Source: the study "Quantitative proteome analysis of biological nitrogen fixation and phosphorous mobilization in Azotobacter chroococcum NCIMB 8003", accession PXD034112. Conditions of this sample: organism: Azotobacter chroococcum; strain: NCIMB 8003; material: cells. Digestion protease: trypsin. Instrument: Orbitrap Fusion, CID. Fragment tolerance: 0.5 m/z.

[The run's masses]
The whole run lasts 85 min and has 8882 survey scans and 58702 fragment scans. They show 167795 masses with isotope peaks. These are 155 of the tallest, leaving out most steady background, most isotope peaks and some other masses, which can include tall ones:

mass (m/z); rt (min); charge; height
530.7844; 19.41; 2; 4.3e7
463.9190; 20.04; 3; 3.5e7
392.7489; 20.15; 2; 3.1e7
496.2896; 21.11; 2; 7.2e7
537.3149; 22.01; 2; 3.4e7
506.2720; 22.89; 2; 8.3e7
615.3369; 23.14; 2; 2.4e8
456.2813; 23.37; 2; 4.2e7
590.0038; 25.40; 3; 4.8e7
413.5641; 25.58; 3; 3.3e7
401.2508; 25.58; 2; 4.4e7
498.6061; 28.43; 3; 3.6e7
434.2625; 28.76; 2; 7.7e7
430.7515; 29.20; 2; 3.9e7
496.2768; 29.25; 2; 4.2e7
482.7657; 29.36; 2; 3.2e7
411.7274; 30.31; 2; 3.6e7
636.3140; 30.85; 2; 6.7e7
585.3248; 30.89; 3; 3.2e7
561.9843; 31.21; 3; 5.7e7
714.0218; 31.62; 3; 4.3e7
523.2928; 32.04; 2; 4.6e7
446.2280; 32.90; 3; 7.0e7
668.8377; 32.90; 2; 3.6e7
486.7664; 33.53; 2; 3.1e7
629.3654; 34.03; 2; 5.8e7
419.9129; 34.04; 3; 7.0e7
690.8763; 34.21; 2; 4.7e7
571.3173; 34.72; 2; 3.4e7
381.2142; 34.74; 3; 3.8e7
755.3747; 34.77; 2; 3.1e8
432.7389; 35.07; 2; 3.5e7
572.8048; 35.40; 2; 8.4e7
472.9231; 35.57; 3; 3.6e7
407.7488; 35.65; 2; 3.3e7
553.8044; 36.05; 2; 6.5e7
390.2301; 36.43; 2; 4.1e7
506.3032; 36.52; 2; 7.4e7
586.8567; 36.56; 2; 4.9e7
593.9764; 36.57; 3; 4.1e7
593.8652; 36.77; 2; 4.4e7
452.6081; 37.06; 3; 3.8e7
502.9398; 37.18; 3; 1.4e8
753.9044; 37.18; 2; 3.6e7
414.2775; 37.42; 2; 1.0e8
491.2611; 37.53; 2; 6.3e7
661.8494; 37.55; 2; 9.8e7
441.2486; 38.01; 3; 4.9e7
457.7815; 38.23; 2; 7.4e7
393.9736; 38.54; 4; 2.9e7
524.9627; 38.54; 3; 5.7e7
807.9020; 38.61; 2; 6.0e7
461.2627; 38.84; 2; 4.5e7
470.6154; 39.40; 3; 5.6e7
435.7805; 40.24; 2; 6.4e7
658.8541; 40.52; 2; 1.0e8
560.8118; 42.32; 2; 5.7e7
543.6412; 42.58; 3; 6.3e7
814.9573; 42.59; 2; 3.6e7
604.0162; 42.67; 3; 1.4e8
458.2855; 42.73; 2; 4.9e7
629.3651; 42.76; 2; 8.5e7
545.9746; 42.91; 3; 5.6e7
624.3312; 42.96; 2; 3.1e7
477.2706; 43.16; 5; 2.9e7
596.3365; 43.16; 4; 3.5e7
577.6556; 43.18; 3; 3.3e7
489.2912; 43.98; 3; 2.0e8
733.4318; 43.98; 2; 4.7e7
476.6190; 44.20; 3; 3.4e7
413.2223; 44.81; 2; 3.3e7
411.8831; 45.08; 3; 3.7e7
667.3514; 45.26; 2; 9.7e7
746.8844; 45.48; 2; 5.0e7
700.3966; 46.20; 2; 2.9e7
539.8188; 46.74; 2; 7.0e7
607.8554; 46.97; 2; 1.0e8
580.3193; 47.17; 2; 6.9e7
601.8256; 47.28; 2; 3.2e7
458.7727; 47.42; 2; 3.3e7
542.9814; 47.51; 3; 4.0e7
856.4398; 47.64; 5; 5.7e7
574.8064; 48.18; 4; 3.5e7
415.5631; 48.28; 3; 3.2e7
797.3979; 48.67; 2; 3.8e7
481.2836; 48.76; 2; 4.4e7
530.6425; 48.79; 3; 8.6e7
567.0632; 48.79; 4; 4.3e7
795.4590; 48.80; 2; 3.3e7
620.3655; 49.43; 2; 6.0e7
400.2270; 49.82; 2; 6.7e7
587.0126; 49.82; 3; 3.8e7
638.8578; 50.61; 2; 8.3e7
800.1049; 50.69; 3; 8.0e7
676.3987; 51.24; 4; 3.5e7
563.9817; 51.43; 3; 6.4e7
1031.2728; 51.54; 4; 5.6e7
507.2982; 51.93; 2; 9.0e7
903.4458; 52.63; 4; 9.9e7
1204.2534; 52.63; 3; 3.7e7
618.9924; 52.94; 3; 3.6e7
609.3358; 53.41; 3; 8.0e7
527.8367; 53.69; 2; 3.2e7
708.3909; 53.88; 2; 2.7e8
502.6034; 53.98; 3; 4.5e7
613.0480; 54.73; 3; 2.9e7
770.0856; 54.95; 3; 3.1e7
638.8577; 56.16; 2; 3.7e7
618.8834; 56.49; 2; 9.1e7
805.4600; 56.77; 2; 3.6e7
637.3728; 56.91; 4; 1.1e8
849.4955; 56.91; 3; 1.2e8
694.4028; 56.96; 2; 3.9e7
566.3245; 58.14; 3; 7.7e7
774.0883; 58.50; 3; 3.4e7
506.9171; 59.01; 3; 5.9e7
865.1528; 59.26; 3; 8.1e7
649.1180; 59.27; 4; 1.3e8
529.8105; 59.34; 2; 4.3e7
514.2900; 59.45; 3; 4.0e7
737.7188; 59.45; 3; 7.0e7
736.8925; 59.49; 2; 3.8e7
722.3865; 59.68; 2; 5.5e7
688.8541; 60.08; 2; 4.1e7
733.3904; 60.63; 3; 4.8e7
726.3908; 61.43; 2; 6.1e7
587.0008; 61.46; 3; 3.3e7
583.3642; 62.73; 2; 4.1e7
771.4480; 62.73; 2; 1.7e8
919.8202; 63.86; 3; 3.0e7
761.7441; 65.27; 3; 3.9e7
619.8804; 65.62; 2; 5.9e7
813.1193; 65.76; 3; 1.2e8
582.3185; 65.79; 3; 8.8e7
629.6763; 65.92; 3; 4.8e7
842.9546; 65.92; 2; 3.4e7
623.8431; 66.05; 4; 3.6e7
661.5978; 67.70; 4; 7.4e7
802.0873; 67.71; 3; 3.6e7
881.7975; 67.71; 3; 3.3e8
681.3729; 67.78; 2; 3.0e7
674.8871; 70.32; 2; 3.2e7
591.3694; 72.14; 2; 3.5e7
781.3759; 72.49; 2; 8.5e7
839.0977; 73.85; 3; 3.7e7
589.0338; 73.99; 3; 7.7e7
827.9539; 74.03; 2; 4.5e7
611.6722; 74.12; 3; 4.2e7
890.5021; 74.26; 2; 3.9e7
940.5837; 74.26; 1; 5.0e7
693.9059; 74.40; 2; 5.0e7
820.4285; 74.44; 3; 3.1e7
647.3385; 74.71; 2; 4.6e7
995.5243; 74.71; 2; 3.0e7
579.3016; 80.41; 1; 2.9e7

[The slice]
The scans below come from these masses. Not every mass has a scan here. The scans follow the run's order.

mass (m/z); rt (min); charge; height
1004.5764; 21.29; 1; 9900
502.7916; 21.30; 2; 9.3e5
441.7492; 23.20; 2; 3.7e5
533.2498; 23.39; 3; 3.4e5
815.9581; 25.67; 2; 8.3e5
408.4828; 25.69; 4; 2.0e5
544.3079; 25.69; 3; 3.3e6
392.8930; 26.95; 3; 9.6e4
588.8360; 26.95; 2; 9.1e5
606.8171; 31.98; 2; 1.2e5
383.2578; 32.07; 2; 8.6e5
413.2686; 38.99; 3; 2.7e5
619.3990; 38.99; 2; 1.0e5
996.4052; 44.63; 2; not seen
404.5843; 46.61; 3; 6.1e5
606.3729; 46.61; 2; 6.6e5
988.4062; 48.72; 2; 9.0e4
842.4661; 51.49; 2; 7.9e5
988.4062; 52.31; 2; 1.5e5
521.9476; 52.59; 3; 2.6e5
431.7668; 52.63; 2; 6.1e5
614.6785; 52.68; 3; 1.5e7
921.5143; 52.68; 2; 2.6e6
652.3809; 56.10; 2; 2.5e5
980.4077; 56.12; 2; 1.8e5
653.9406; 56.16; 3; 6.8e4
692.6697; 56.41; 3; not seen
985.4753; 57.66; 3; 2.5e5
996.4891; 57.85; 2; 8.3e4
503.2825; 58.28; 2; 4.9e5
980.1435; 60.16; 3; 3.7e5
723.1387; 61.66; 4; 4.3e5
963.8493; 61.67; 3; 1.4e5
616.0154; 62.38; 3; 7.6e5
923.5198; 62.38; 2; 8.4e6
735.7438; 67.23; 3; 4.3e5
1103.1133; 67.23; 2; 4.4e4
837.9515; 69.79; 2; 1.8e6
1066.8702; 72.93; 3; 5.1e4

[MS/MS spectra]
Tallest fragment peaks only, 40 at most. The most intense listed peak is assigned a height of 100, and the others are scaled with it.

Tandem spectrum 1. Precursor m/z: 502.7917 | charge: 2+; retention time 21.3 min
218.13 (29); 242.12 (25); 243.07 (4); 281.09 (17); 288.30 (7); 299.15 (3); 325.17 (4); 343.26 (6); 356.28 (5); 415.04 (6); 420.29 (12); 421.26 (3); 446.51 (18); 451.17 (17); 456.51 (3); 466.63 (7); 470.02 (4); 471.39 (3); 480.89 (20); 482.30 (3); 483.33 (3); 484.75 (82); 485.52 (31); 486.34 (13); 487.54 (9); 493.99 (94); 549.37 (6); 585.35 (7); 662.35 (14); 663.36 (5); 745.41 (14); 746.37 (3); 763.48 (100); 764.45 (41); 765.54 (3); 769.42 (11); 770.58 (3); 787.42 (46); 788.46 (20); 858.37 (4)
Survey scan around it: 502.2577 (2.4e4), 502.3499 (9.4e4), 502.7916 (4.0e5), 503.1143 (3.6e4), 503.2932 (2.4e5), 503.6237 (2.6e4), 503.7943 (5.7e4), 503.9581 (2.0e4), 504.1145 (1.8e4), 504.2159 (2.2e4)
Fragment assignments: y2 218.13; b2 242.12; b3-18 325.17; b3 343.26; y4 420.29; y4 isotope 421.26; y8^2+ 446.51; prec-18^2+ 493.99; y5 549.37; b5 585.35; y6 662.35; y6 isotope 663.36; y7-18 745.41; y7 763.48; y7 isotope 764.45; b7-18 769.42; b7-18 isotope 770.58; b7 787.42; b7 isotope 788.46; b8 858.37
Ranked matches:
#1 LKTLESDAK, probability 99%

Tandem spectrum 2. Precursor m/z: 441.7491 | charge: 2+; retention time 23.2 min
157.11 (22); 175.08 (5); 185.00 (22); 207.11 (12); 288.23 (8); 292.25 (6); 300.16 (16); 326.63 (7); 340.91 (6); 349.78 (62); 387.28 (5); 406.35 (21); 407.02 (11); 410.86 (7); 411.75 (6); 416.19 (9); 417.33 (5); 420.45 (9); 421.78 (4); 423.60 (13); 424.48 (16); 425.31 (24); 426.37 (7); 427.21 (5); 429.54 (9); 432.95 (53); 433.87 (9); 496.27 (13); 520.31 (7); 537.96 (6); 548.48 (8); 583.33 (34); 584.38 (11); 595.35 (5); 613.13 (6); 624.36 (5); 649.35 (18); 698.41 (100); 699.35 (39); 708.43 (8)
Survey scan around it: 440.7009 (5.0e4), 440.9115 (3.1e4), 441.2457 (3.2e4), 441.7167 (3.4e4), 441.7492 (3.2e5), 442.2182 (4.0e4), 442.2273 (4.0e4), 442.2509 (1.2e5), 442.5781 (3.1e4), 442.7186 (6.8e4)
Fragment assignments: a2 or y1-18 157.11; y1 175.08; b2 185.00; y2 288.23; y5^2+ 292.25; b3 300.16; y6^2+ 349.78; b4 387.28; y7^2+ 406.35; y3 425.31; y3 isotope 426.37; prec-18^2+ 432.95; y4 496.27; y5 583.33; y5 isotope 584.38; b6 595.35; y6 698.41; y6 isotope 699.35; b7 708.43
Ranked matches:
#1 ALDSAHIR, probability 99%

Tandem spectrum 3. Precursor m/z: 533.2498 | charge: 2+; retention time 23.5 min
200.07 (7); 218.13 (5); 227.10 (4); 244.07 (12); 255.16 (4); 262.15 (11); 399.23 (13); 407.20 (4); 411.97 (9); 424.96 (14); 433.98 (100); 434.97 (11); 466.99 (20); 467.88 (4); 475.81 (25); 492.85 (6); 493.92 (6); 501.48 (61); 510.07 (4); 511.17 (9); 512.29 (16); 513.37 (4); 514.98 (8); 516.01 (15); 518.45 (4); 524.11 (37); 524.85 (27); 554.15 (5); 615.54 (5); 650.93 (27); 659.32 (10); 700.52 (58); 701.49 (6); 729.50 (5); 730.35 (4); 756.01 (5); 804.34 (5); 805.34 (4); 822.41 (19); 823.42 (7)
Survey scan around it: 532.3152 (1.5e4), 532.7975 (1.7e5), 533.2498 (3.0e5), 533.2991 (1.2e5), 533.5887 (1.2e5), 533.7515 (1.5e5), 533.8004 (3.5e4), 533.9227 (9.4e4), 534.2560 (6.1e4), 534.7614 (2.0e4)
Fragment assignments: b2-17 227.10; b2 244.07; y2 262.15; y3 399.23; b3 407.20; y6^2+ 411.97; y7^2+ 475.81; y4 512.29; y4 isotope 513.37; prec-18^2+ 524.11; b4 554.15; y5 659.32; y6 822.41; y6 isotope 823.42
Ranked matches:
#1 DQYM[Oxidation]LHSR, probability 98%

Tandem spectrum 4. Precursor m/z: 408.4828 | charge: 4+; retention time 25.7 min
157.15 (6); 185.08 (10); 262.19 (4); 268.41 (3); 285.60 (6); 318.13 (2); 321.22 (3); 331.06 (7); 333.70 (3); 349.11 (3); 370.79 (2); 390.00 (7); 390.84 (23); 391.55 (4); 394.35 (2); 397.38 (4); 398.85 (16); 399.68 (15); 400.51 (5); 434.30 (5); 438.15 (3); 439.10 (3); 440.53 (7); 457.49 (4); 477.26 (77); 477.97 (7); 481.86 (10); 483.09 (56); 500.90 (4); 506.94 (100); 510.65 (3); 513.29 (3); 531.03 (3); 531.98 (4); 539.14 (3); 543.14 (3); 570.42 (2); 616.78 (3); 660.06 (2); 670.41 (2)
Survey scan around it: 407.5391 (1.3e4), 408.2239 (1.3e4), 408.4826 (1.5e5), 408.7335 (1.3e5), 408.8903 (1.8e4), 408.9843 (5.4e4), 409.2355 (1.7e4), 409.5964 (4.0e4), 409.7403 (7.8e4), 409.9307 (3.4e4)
Fragment assignments: b2 185.08; y2 262.19; b9-18^2+ or y12-18^3+ 477.26; y8^2+ 481.86; y12^3+ 483.09; y13^3+ 506.94; b5 570.42
Ranked matches:
#1 LAQEKVSNTLRESR, probability 99%

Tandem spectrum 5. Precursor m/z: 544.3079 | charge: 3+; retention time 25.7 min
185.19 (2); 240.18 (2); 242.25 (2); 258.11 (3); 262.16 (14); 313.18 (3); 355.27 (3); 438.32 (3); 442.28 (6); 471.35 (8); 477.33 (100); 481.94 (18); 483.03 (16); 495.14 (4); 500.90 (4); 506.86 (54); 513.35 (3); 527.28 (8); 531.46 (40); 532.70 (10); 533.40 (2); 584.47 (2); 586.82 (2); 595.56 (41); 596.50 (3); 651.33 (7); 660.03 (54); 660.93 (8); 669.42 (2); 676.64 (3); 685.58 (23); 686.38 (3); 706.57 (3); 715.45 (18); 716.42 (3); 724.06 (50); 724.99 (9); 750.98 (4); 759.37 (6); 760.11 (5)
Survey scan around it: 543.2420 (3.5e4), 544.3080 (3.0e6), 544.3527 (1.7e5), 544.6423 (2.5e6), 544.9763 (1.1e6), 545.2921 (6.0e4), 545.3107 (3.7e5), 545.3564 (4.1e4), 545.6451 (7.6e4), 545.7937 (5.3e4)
The same neutral mass as scan 4, at another charge and at about the same time. The peaks in common include scan 4's b2, y2, y8^2+ and y13^3+.
Fragment assignments: b2 185.19; y2 262.16; b3 313.18; y7^2+ 438.32; b4 442.28; y8^2+ 481.94; y13^3+ 506.86; y9^2+ 531.46; y10^2+ 595.56; y11^2+ 660.03; b6 669.42; b12^2+ 685.58; y12^2+ 724.06; y13^2+ 759.37
Ranked matches:
#1 LAQEKVSNTLRESR, probability 99%

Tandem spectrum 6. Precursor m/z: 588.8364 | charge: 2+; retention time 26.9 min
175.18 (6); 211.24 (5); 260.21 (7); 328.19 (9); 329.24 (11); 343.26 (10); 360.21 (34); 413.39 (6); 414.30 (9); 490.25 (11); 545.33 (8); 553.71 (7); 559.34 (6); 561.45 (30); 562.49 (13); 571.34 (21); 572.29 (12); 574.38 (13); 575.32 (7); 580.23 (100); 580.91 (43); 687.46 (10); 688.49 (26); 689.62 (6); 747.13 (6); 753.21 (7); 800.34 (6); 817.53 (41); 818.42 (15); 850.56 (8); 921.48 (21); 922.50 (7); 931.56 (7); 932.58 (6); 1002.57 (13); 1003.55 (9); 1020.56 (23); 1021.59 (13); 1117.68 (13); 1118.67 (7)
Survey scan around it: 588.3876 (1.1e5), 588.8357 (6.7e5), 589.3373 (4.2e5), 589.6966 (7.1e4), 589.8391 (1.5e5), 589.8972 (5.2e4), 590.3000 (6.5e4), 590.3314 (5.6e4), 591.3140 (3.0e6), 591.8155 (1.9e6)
Fragment assignments: y1 175.18; y3-17 343.26; y3 360.21; b4 490.25; b5-18 or y5-17 571.34; prec-18^2+ 580.23; y6 687.46; b6 688.49; b6 isotope 689.62; b7-17 800.34; b7 817.53; b7 isotope 818.42; y7 850.56; y8 921.48; y8 isotope 922.50; b8 931.56; b9 1002.57; y9 1020.56; y9 isotope 1021.59
Ranked matches:
#1 RVAYVVENAR, probability 99%

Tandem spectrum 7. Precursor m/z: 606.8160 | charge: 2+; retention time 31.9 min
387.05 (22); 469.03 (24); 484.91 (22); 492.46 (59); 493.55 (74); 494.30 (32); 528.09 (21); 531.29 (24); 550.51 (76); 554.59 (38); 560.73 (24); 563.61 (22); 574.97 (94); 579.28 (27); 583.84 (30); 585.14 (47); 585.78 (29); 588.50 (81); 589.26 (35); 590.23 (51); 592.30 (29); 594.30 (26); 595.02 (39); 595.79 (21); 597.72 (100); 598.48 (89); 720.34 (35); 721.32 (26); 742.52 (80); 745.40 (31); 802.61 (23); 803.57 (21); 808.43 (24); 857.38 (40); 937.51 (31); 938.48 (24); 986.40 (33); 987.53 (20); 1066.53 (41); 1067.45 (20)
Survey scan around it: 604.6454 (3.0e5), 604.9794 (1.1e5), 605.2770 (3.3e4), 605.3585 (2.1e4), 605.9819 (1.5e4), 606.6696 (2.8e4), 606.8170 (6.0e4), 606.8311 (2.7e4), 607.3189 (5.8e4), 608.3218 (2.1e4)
Fragment assignments: y8-18^2+ 484.91; y9^2+ 550.51; prec-18^2+ 597.72; y6 720.34; b7 808.43; y7 857.38; b8 937.51; b8 isotope 938.48; y8 986.40; y8 isotope 987.53; b9 1066.53; b9 isotope 1067.45
Ranked matches:
#1 ILEHLSDEEK, probability 99%

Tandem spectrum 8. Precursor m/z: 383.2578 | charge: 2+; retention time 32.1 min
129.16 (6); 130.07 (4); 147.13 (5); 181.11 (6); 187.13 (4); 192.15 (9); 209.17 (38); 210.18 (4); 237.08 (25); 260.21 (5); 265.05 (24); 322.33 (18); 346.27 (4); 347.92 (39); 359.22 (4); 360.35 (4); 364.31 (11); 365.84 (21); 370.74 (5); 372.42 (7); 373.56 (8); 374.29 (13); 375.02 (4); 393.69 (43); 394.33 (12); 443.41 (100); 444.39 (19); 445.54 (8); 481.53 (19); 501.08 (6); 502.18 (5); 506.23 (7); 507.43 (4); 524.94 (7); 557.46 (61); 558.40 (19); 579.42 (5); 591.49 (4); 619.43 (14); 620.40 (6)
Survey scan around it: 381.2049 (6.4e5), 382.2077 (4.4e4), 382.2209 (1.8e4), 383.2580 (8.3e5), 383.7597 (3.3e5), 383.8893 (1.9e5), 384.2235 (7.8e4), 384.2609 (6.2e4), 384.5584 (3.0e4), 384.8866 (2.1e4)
Fragment assignments: y1-18 129.16; y1 147.13; a2 181.11; b2-17 192.15; b2 209.17; y2 260.21; b3 322.33; y6^2+ 347.92; prec-18^2+ 374.29; y4 444.39; b5 506.23; y5 557.46; y5 isotope 558.40; a6 591.49; b6 619.43; b6 isotope 620.40
Ranked matches:
#1 AHILAIK, probability 60%
#2 AIHLAIK, probability 10%

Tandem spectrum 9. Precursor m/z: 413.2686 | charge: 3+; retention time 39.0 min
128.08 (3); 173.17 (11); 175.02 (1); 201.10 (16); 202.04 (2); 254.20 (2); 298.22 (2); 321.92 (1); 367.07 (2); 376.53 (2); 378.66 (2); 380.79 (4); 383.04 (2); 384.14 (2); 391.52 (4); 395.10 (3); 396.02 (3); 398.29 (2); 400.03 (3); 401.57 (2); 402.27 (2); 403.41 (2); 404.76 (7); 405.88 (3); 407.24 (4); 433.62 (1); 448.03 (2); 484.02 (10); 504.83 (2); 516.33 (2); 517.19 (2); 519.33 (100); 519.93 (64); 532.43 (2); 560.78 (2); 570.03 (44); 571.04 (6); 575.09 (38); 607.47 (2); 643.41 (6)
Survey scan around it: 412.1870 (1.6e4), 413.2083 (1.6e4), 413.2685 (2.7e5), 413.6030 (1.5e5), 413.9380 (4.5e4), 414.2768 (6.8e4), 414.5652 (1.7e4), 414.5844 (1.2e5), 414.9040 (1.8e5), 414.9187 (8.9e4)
Fragment assignments: a2 173.17; b2 201.10; y3-18 398.29; y8^2+ 484.02; y9^2+ 519.33; y10^2+ 570.03
Ranked matches:
#1 VTAARPLIQIR, probability 99%

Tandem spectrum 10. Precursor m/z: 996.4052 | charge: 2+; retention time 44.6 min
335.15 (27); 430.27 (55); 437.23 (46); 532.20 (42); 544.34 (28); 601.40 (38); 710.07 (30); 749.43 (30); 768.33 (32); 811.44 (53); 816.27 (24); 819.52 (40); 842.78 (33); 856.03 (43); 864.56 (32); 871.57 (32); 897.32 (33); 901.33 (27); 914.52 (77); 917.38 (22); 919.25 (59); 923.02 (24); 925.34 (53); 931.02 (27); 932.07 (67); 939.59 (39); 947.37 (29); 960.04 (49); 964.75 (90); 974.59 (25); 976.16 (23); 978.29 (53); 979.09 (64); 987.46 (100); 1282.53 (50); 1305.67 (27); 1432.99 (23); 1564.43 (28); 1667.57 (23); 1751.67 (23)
Fragment assignments: y4 430.27; b3 437.23; y5 544.34; y6 601.40; b5 710.07; b6 811.44; y15^2+ 842.78; y9-18 901.33; y9 919.25; y16^2+ 923.02; prec-18^2+ 987.46; y12 1282.53; y15-17 1667.57
Ranked matches:
#1 M[Oxidation]C[Carbamidomethyl]EC[Carbamidomethyl]LTM[Oxidation]DGNFGNPASR, probability 99%

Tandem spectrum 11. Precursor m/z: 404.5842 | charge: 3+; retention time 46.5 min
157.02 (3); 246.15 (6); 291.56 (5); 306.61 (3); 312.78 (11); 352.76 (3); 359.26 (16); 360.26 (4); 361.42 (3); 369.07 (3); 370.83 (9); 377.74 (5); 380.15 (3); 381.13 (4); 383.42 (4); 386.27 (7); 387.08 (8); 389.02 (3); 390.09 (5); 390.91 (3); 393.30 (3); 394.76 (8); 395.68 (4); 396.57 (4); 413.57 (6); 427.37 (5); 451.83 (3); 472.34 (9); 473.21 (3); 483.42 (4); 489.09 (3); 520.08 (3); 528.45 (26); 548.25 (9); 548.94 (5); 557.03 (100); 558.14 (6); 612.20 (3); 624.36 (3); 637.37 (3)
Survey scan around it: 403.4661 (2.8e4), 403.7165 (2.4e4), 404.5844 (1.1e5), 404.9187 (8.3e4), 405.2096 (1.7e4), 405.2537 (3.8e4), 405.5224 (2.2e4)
Fragment assignments: y2 246.15; y3 359.26; y3 isotope 360.26; b7^2+ 370.83; b8^2+ 427.37; y4 472.34; y4 isotope 473.21; b5 483.42; y9^2+ 528.45; y10-18^2+ or y10-17^2+ 548.25; y10^2+ 557.03
Ranked matches:
#1 VGGRLEQLLAR, probability 99%

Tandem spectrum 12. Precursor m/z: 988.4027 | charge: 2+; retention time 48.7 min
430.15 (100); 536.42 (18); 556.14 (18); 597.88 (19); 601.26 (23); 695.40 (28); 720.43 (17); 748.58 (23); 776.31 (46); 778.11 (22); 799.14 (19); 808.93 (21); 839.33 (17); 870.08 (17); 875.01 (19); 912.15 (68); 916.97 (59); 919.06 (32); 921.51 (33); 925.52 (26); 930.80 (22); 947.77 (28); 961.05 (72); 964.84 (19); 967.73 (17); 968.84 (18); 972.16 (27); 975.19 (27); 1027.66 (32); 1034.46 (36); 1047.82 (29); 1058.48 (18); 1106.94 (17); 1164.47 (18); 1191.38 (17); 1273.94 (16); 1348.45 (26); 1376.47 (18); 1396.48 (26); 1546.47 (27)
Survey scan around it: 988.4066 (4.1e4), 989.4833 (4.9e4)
Fragment assignments: y4 430.15; y6 601.26; y10 1034.46; y11-17 1164.47; b13 1546.47
Ranked matches:
#1 MC[Carbamidomethyl]EC[Carbamidomethyl]LTM[Oxidation]DGNFGNPASR, probability 75%
#2 M[Oxidation]C[Carbamidomethyl]EC[Carbamidomethyl]LTMDGNFGNPASR, probability 15%

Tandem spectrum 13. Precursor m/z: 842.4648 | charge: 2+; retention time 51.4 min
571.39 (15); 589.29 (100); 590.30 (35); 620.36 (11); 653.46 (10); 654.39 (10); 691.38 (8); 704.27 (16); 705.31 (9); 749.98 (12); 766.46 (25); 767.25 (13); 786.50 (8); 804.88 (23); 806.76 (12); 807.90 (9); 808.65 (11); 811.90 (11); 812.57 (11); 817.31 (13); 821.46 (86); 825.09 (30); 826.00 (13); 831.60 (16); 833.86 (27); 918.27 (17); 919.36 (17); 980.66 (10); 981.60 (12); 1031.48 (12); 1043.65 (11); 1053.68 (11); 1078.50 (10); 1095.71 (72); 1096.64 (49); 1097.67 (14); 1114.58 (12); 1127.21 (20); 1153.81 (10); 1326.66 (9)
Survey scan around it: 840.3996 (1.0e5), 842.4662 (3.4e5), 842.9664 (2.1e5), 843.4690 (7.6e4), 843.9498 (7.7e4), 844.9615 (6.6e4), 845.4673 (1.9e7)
Fragment assignments: y7 589.29; y7 isotope 590.30; b6 653.46; y8 704.27; y8 isotope 705.31; b7 766.46; y9 817.31; y10 918.27; b9 980.66; y11 1031.48; b10 1095.71; b10 isotope 1096.64
Ranked matches:
#1 [Acetyl]-MIVAPVITIDGPSGSGK, probability 90%

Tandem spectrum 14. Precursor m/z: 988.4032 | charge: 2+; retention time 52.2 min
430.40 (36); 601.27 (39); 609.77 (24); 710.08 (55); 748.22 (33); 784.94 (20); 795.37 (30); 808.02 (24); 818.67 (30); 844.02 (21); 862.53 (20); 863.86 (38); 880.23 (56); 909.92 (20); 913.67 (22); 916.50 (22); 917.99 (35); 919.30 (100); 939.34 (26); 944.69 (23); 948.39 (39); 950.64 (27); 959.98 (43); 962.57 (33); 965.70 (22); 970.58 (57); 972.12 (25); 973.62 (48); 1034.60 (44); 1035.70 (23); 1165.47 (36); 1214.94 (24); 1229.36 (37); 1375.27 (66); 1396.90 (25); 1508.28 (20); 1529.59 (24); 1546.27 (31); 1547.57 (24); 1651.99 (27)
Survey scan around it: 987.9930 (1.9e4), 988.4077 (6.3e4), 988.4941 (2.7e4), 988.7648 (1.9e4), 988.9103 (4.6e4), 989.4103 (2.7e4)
Compared with scan 10, this peptide measures about 16.00 Da lighter. The peaks in common include scan 10's b5, y4, y6 and y9.
Fragment assignments: y4 430.40; y6 601.27; b5 710.08; y7 748.22; y8 862.53; y9 919.30; y10 1034.60; y10 isotope 1035.70; y11 1165.47; b11 1375.27; b13-17 1529.59; b13 1546.27
Ranked matches:
#1 M[Oxidation]C[Carbamidomethyl]EC[Carbamidomethyl]LTMDGNFGNPASR, probability 90%
#2 MC[Carbamidomethyl]EC[Carbamidomethyl]LTM[Oxidation]DGNFGNPASR, probability 5%

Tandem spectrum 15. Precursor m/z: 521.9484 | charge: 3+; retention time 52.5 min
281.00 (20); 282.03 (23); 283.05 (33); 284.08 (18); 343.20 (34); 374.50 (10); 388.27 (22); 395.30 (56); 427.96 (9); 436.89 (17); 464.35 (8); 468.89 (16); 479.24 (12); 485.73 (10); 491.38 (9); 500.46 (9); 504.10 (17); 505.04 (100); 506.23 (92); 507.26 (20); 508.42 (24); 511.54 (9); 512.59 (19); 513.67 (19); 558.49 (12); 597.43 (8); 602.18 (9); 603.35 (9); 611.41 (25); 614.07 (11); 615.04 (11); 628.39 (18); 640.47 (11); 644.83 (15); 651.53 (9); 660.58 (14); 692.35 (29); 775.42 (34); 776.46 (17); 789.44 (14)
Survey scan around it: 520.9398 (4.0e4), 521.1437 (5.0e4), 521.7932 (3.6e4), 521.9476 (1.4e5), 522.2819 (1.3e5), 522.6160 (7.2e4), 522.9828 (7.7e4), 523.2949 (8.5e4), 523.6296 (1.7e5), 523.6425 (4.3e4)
Fragment assignments: y3 343.20; b6^2+ 388.27; y6^2+ 395.30; b7^2+ 436.89; y7^2+ 468.89; b9^2+ or b5-17 611.41; b5 628.39; y10^2+ 640.47; y5 692.35; b6 775.42; b6 isotope 776.46; y6 789.44
Ranked matches:
#1 KRDLDFPWYPAR, probability 99%

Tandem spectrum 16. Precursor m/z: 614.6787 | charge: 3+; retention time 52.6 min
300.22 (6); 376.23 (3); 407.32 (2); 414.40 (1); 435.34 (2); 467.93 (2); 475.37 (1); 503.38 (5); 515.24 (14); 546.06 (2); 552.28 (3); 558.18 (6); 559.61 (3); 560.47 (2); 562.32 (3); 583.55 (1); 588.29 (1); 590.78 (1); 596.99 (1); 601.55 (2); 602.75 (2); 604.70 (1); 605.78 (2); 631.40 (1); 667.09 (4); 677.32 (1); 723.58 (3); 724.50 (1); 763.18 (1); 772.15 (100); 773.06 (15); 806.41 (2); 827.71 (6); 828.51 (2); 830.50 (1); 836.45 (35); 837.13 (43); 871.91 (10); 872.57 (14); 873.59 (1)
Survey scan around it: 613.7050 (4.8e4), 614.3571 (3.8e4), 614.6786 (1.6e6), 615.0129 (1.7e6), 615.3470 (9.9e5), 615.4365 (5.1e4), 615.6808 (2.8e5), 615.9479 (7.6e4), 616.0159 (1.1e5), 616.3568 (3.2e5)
Fragment assignments: b3 300.22; y3 376.23; y8^2+ 467.93; y9^2+ 503.38; y14^3+ 515.24; y5 562.32; y12^2+ 667.09; y13^2+ 723.58; y14^2+ 772.15; y7 806.41; y15^2+ 836.45; y16^2+ 871.91
Ranked matches:
#1 VAEPLITLAKEDSVSNR, probability 99%

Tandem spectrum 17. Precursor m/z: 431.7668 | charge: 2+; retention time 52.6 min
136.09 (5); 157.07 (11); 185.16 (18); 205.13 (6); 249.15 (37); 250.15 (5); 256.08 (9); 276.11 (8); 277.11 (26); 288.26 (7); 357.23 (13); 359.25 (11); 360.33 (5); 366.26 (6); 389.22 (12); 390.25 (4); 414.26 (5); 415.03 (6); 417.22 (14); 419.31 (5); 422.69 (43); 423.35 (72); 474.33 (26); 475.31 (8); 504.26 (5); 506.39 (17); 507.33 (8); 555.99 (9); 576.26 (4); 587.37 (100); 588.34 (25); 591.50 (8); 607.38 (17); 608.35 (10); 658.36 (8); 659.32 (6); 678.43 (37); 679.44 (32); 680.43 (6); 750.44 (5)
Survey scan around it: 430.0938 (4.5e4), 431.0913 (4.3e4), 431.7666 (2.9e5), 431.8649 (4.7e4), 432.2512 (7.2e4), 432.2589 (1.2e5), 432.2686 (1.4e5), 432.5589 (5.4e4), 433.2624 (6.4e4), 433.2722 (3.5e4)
Fragment assignments: a2 157.07; b2 185.16; b3 256.08; y2 288.26; b4 357.23; y3 359.25; b7^2+ 366.26; prec-18^2+ 422.69; b5 504.26; y4 506.39; y4 isotope 507.33; y5 607.38; y6 678.43
Ranked matches:
#1 ALATFARL, probability 99%

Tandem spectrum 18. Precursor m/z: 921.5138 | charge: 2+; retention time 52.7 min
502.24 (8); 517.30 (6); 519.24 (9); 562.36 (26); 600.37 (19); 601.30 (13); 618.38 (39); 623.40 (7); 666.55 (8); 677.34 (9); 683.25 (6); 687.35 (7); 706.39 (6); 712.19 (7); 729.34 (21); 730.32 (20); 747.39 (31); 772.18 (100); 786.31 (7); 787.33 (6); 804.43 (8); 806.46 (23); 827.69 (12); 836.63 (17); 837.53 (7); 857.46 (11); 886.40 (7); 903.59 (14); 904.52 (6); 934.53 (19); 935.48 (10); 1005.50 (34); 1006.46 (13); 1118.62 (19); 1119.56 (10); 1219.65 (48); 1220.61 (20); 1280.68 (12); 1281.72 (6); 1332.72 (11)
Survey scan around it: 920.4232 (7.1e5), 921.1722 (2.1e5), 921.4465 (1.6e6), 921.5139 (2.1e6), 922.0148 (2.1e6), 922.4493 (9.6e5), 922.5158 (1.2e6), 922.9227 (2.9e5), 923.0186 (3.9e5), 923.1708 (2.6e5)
Same neutral mass as scan 16, at another charge and at about the same time. Recurring here: scan 16's y5, y7, y14^2+ and y15^2+.
Fragment assignments: y5 562.36; b6 623.40; y6 677.34; b7-18 706.39; y14^2+ 772.18; y7 806.46; y15-18^2+ 827.69; y15^2+ 836.63; b8 837.53; y8 934.53; y8 isotope 935.48; y9 1005.50; y9 isotope 1006.46; y10 1118.62; y10 isotope 1119.56; y11 1219.65; y11 isotope 1220.61; b12 1280.68; b12 isotope 1281.72; y12 1332.72
Ranked matches:
#1 VAEPLITLAKEDSVSNR, probability 99%

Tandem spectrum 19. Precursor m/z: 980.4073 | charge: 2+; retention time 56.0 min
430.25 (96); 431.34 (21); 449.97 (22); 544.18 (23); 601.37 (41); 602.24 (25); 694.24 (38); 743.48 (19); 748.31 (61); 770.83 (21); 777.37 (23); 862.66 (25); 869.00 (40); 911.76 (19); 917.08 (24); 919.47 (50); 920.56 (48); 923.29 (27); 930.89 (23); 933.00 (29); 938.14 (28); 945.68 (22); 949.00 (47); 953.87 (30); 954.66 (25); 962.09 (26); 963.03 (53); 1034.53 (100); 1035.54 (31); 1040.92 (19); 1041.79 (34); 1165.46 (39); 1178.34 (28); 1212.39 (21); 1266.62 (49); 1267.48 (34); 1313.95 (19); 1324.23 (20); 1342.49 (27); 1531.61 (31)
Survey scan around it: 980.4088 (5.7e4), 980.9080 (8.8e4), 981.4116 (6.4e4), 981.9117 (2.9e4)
Compared with scan 14, the neutral mass is about 15.99 Da lighter. The peaks in common include scan 14's y4, y6, y7, y9, y10 and y11. Moved by the same mass: that scan's b5 to 694.24.
Fragment assignments: y4 430.25; y4 isotope 431.34; y5 544.18; y6 601.37; b5 694.24; y7 748.31; b6-18 777.37; y9 919.47; y10 1034.53; y10 isotope 1035.54; y11 1165.46; b10 1212.39; y12 1266.62; y12 isotope 1267.48; b11-17 1342.49
Ranked matches:
#1 MC[Carbamidomethyl]EC[Carbamidomethyl]LTMDGNFGNPASR, probability 99%

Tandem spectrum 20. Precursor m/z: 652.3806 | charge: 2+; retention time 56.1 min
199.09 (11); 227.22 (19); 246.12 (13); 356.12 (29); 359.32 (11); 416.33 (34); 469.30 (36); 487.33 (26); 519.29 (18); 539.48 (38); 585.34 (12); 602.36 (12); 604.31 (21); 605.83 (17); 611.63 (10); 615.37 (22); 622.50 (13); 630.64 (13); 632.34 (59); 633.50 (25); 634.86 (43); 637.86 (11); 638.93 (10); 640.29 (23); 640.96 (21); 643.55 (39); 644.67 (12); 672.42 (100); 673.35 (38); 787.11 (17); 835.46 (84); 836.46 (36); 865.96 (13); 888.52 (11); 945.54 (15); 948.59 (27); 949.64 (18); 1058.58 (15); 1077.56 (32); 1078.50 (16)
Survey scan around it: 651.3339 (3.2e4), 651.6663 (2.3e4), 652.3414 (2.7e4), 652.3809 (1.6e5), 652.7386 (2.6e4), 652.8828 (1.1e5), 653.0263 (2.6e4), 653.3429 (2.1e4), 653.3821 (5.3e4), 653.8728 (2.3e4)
Fragment assignments: a2 199.09; b2 227.22; y2 246.12; b3 356.12; y3 359.32; y4 416.33; b4 469.30; y5 487.33; y10^2+ 539.48; a5 604.31; y6 615.37; b5 632.34; b5 isotope 633.50; prec-18^2+ 643.55; y7 672.42; y7 isotope 673.35; y8 835.46; y8 isotope 836.46; b8 888.52; b9 945.54; y9 948.59; y9 isotope 949.64; b10 1058.58; y10 1077.56; y10 isotope 1078.50
Ranked matches:
#1 LIELYGQAGIAR, probability 99%

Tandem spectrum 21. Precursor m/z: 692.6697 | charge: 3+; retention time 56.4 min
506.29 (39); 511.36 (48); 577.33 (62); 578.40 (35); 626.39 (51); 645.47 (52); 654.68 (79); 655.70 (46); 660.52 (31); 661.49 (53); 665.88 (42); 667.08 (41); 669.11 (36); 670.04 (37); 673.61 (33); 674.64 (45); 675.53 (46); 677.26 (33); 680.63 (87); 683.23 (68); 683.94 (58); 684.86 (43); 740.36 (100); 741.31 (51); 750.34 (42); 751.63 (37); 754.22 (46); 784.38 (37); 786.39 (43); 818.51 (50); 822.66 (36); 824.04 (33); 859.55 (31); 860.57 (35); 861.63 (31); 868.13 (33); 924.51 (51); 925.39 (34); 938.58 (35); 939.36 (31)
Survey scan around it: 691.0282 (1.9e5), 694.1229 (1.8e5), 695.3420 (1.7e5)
Fragment assignments: y4 506.29; y9^2+ 511.36; y5 577.33; b6 626.39; b12^2+ 669.11; y6 740.36; y6 isotope 741.31; b13^2+ 750.34; y14^2+ 824.04; y8 924.51; y8 isotope 925.39
Ranked matches:
#1 KDGEPVWQDPALYADESR, probability 90%

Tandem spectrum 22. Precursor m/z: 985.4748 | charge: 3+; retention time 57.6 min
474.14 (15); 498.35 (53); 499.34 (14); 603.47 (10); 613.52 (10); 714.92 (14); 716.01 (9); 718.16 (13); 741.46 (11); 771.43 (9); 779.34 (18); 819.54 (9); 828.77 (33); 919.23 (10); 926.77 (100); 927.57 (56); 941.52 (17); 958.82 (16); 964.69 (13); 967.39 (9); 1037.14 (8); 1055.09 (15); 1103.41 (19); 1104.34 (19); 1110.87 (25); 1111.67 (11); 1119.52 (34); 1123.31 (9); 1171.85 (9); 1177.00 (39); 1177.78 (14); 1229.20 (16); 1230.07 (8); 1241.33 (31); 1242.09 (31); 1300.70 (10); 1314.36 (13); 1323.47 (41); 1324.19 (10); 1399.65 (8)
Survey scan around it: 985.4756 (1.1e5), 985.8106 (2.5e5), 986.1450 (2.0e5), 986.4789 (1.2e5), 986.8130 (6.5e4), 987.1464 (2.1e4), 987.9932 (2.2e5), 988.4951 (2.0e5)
Fragment assignments: b3 474.14; y4 498.35; y4 isotope 499.34; y12^2+ 714.92; b5 718.16; y6 741.46; b13-18^2+ or y14-18^2+ 819.54; y14^2+ or b13^2+ 828.77; y16^2+ 926.77; y8 941.52; y18^2+ 1055.09; b8 1103.41; y19^2+ 1119.52; b19^2+ 1171.85; y20^2+ 1177.00; b20^2+ 1229.20; y21^2+ 1241.33
Ranked matches:
#1 M[Oxidation]YYEDQQEPVVQEDDKSLQDPLIR, probability 99%

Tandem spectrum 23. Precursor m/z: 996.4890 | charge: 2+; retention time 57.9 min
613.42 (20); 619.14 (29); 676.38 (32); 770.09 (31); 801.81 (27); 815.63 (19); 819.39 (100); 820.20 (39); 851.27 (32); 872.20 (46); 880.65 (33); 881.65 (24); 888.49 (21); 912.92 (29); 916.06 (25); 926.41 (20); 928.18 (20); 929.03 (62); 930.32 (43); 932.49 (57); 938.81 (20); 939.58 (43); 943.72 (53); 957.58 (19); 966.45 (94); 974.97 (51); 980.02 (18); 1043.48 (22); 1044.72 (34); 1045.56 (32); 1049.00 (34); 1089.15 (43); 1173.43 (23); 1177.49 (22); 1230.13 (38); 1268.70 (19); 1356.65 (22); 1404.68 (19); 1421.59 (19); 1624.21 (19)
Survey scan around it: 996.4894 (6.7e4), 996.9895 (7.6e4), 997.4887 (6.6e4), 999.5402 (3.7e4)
Fragment assignments: y5 619.14; y7 819.39; y7 isotope 820.20; y15^2+ 880.65; b8-17 930.32; y8 932.49; b9-17 1043.48; y9 1045.56; b10 1173.43; b12-17 1356.65
Ranked matches:
#1 TMHNEGNYIISLGNLC[Carbamidomethyl]R, probability 90%

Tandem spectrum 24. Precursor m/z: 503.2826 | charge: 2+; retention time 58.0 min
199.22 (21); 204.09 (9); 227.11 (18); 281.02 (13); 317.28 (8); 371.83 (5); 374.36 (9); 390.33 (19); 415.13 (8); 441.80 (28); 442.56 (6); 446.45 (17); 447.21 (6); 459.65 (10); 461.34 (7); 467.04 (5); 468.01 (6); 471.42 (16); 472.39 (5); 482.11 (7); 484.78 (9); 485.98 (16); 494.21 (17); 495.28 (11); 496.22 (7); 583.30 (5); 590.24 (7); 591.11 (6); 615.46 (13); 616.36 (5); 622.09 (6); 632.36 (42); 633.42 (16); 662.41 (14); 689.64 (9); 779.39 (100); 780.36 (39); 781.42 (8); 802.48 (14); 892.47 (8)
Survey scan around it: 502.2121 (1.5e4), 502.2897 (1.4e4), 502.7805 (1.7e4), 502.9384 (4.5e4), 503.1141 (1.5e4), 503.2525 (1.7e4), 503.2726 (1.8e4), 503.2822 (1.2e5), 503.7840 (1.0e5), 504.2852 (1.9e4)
Fragment assignments: a2 199.22; y2 204.09; b2 227.11; y3 317.28; b3 374.36; y6^2+ 390.33; y4 446.45; prec-18^2+ 494.21; y5 632.36; y5 isotope 633.42; y6 779.39; y6 isotope 780.36; b6 802.48; y7 892.47
Ranked matches:
#1 LLM[Oxidation]WEIGK, probability 99%

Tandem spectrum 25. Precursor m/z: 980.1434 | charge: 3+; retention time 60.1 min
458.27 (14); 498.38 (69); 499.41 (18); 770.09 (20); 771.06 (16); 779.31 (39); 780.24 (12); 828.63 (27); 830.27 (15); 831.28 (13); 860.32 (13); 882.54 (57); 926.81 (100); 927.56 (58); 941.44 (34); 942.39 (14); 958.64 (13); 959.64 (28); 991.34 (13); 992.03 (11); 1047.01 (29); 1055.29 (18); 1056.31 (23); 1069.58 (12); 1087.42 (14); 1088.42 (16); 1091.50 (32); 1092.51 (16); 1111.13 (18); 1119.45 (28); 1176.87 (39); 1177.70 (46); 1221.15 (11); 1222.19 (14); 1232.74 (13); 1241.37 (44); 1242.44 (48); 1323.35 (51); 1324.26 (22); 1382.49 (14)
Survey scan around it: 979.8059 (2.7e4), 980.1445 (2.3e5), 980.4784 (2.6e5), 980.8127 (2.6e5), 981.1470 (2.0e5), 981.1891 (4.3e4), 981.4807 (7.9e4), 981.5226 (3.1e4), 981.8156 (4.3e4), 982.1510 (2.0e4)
Compared with scan 22, this peptide measures about 15.99 Da lighter. Recurring here: scan 22's y4, y8, y16^2+, y18^2+, y19^2+, y20^2+ and y21^2+. Moved by the same mass, divided by the ion's charge: that scan's b3 to 458.27, b8 to 1087.42, b20^2+ to 1221.15.
Fragment assignments: b3 458.27; y4 498.38; y4 isotope 499.41; y13-18^2+ 770.09; y13^2+ 779.31; y14^2+ 828.63; b6 830.27; y22^3+ 882.54; y16^2+ 926.81; y8 941.44; y8 isotope 942.39; y17^2+ 991.34; y18^2+ 1055.29; y9 1069.58; b8 1087.42; y19^2+ 1119.45; y20^2+ 1176.87; b20^2+ 1221.15; y21^2+ 1241.37; b11 or b23^2+ 1382.49
Ranked matches:
#1 MYYEDQQEPVVQEDDKSLQDPLIR, probability 90%

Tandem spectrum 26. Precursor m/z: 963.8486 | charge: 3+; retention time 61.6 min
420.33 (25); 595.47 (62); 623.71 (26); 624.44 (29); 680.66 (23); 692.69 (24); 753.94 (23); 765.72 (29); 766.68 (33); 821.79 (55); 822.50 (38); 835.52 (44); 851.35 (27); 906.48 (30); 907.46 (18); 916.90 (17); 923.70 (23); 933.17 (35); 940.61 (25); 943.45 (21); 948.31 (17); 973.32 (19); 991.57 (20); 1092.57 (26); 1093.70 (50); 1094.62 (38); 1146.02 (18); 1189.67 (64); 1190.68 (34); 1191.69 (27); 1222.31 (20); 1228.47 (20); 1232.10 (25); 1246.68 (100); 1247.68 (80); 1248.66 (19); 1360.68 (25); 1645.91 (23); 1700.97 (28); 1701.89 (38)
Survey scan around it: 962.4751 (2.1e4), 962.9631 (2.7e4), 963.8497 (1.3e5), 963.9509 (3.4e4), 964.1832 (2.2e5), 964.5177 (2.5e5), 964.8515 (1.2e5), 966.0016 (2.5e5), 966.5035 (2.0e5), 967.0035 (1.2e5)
Fragment assignments: y3 420.33; y11^2+ 595.47; y13^2+ 680.66; b14^2+ 692.69; y14^2+ 753.94; b15^2+ 765.72; y23^3+ 821.79; b16^2+ 822.50; y7 835.52; b17^2+ 851.35; y9 991.57; y10 1092.57; y11 1189.67; y11 isotope 1190.68; y23^2+ 1232.10; y12 1246.68; y12 isotope 1247.68; b17 1700.97
Ranked matches:
#1 AGLADPNRPSGSFLFLGPTGVGKTELC[Carbamidomethyl]K, probability 90%

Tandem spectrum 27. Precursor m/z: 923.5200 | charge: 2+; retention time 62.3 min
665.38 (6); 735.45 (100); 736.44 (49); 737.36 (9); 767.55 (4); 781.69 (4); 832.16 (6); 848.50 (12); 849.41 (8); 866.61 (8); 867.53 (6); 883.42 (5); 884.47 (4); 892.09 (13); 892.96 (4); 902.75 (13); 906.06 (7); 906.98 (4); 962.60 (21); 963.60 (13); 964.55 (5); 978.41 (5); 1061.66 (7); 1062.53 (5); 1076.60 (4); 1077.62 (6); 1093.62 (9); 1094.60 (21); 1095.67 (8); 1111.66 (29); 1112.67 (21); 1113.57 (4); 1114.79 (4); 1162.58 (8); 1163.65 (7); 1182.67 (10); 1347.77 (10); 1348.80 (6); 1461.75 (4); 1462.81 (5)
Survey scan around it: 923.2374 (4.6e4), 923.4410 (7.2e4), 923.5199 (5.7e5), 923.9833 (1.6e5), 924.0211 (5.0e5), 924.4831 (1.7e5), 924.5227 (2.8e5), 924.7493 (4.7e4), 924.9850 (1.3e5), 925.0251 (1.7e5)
Fragment assignments: y12-18^2+ 665.38; y6 735.45; y6 isotope 736.44; b8-18 767.55; y7 848.50; y7 isotope 849.41; b9-18 866.61; y8 962.60; y8 isotope 963.60; y9 1061.66; y9 isotope 1062.53; b11-18 1093.62; b11-17 1094.60; b11-17 isotope 1095.67; b11 1111.66; b11 isotope 1112.67; y10 1162.58; y10 isotope 1163.65; y12 1347.77; y12 isotope 1348.80; y13 1461.75
Ranked matches:
#1 AITVNGQTVNIPSYQIK, probability 90%

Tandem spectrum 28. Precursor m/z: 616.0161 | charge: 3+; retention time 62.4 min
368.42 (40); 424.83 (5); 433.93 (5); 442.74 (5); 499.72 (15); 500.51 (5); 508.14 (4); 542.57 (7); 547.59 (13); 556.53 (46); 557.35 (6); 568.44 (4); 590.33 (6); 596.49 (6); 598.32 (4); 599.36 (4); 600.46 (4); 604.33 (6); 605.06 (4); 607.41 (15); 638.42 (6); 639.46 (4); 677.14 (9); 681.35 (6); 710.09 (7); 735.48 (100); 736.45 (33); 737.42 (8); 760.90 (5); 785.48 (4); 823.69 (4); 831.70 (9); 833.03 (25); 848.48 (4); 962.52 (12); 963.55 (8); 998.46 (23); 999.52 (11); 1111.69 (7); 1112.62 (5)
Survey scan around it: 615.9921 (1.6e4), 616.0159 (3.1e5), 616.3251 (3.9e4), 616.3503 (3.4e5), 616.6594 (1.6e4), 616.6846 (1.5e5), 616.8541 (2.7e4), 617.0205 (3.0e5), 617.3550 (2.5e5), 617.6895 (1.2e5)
Same neutral mass as scan 27, in a different charge state and at about the same time. Recurring here: that scan's b11, y6, y7 and y8.
Fragment assignments: y6^2+ 368.42; y7^2+ 424.83; b9-18^2+ 433.93; b9^2+ 442.74; b10^2+ 499.72; b11-18^2+ 547.59; b11^2+ or b6 556.53; b12^2+ 605.06; y5 638.42; y6 735.48; y6 isotope 736.45; b8 785.48; y15^2+ 831.70; y7 848.48; y8 962.52; y8 isotope 963.55; b10 998.46; b10 isotope 999.52; b11 1111.69; b11 isotope 1112.62
Ranked matches:
#1 AITVNGQTVNIPSYQIK, probability 99%

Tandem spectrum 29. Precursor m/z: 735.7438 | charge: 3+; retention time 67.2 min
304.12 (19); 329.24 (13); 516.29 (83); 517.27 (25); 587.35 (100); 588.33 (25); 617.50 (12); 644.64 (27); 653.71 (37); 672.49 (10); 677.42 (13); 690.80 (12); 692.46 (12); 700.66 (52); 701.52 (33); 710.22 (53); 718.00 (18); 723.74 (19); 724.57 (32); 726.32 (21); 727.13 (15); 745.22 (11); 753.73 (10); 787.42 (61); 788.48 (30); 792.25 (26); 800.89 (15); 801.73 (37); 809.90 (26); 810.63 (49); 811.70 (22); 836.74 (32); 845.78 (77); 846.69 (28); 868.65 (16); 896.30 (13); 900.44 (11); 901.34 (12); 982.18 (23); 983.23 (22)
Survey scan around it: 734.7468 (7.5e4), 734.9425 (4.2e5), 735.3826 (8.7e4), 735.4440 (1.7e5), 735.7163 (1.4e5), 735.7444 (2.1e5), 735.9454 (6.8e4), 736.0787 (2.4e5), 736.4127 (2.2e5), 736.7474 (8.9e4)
Fragment assignments: y2 304.12; y4 516.29; y4 isotope 517.27; y5 587.35; y5 isotope 588.33; b12-18^2+ 644.64; b12^2+ 653.71; b13^2+ 710.22; b14^2+ 753.73; y7 787.42; y7 isotope 788.48; b15^2+ 809.90; b16-18^2+ 836.74; b16^2+ 845.78; y8 900.44; y18^2+ 982.18
Ranked matches:
#1 ELPIRPDVVGQTLSLAPDER, probability 90%

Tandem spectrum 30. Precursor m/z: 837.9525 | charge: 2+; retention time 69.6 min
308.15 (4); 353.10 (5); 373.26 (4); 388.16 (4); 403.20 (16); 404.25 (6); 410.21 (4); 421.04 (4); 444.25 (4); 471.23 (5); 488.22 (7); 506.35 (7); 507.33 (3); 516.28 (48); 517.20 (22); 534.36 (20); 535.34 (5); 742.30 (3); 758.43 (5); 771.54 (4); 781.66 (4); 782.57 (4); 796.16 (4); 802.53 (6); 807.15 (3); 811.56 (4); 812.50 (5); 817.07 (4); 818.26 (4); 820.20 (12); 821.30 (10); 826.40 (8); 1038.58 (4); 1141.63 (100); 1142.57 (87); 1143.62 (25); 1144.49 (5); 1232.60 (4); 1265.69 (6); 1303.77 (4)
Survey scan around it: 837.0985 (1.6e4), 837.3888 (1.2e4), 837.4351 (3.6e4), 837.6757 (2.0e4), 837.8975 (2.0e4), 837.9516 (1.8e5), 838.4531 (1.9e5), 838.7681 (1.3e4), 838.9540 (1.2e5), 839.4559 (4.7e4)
Fragment assignments: y3 373.26; b4-18 403.20; b4-18 isotope 404.25; y4 444.25; a5 506.35; b5-18 516.28; b5-18 isotope 517.20; b5 534.36; b5 isotope 535.34; y8 782.57; y11 1141.63; y11 isotope 1142.57
Ranked matches:
#1 GVYTIPFDPAAVAPEK, probability 90%

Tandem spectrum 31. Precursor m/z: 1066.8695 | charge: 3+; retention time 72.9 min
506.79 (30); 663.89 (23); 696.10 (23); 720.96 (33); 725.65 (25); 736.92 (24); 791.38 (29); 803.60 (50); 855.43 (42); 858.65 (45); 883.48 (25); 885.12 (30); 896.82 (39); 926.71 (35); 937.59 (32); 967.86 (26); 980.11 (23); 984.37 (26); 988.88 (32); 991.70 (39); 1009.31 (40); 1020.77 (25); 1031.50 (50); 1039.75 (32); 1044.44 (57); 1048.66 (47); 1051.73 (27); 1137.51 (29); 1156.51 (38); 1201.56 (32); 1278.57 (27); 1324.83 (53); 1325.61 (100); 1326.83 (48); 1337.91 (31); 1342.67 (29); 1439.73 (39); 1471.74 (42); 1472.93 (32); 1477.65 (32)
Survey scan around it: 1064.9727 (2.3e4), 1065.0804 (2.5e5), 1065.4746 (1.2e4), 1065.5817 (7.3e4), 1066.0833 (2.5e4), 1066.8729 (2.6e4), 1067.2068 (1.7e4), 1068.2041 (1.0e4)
Fragment assignments: b9^2+ 506.79; y8 855.43; b8 883.48; y9 926.71; b17^2+ 937.59; a9 984.37; y11 1156.51; y13 1324.83; y28^2+ 1439.73; y14 1471.74; y14 isotope 1472.93
Ranked matches:
#1 RYGNDGYGESEISAINFPATEAPVLNSGLR at M+1, probability 90%

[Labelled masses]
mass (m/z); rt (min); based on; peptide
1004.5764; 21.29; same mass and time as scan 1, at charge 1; LKTLESDAK
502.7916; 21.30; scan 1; LKTLESDAK
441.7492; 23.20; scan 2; ALDSAHIR
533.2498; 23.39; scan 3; DQYM[Oxidation]LHSR
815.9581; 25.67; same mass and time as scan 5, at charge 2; LAQEKVSNTLRESR
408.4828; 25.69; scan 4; LAQEKVSNTLRESR
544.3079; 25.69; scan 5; LAQEKVSNTLRESR
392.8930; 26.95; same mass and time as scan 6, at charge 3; RVAYVVENAR
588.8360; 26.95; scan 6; RVAYVVENAR
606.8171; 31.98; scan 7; ILEHLSDEEK
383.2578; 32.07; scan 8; AHILAIK (uncertain)
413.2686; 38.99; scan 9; VTAARPLIQIR
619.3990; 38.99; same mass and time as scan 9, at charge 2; VTAARPLIQIR
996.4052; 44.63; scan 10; M[Oxidation]C[Carbamidomethyl]EC[Carbamidomethyl]LTM[Oxidation]DGNFGNPASR
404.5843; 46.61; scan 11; VGGRLEQLLAR
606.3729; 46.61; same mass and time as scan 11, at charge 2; VGGRLEQLLAR
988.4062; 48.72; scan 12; MC[Carbamidomethyl]EC[Carbamidomethyl]LTM[Oxidation]DGNFGNPASR (site uncertain)
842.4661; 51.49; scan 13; [Acetyl]-MIVAPVITIDGPSGSGK
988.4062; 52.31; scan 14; M[Oxidation]C[Carbamidomethyl]EC[Carbamidomethyl]LTMDGNFGNPASR (site uncertain)
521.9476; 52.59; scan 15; KRDLDFPWYPAR
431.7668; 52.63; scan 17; ALATFARL
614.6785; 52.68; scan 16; VAEPLITLAKEDSVSNR
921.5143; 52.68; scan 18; VAEPLITLAKEDSVSNR
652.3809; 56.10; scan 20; LIELYGQAGIAR
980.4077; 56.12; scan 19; MC[Carbamidomethyl]EC[Carbamidomethyl]LTMDGNFGNPASR
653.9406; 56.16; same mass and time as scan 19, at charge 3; MC[Carbamidomethyl]EC[Carbamidomethyl]LTMDGNFGNPASR
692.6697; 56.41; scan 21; KDGEPVWQDPALYADESR
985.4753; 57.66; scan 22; M[Oxidation]YYEDQQEPVVQEDDKSLQDPLIR
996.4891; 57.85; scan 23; TMHNEGNYIISLGNLC[Carbamidomethyl]R
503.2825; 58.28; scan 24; LLM[Oxidation]WEIGK
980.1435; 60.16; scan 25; MYYEDQQEPVVQEDDKSLQDPLIR
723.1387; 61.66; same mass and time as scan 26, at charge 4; AGLADPNRPSGSFLFLGPTGVGKTELC[Carbamidomethyl]K
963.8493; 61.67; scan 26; AGLADPNRPSGSFLFLGPTGVGKTELC[Carbamidomethyl]K
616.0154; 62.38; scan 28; AITVNGQTVNIPSYQIK
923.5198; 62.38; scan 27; AITVNGQTVNIPSYQIK
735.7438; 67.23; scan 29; ELPIRPDVVGQTLSLAPDER
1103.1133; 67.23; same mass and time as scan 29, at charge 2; ELPIRPDVVGQTLSLAPDER
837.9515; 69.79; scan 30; GVYTIPFDPAAVAPEK
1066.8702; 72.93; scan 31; RYGNDGYGESEISAINFPATEAPVLNSGLR at M+1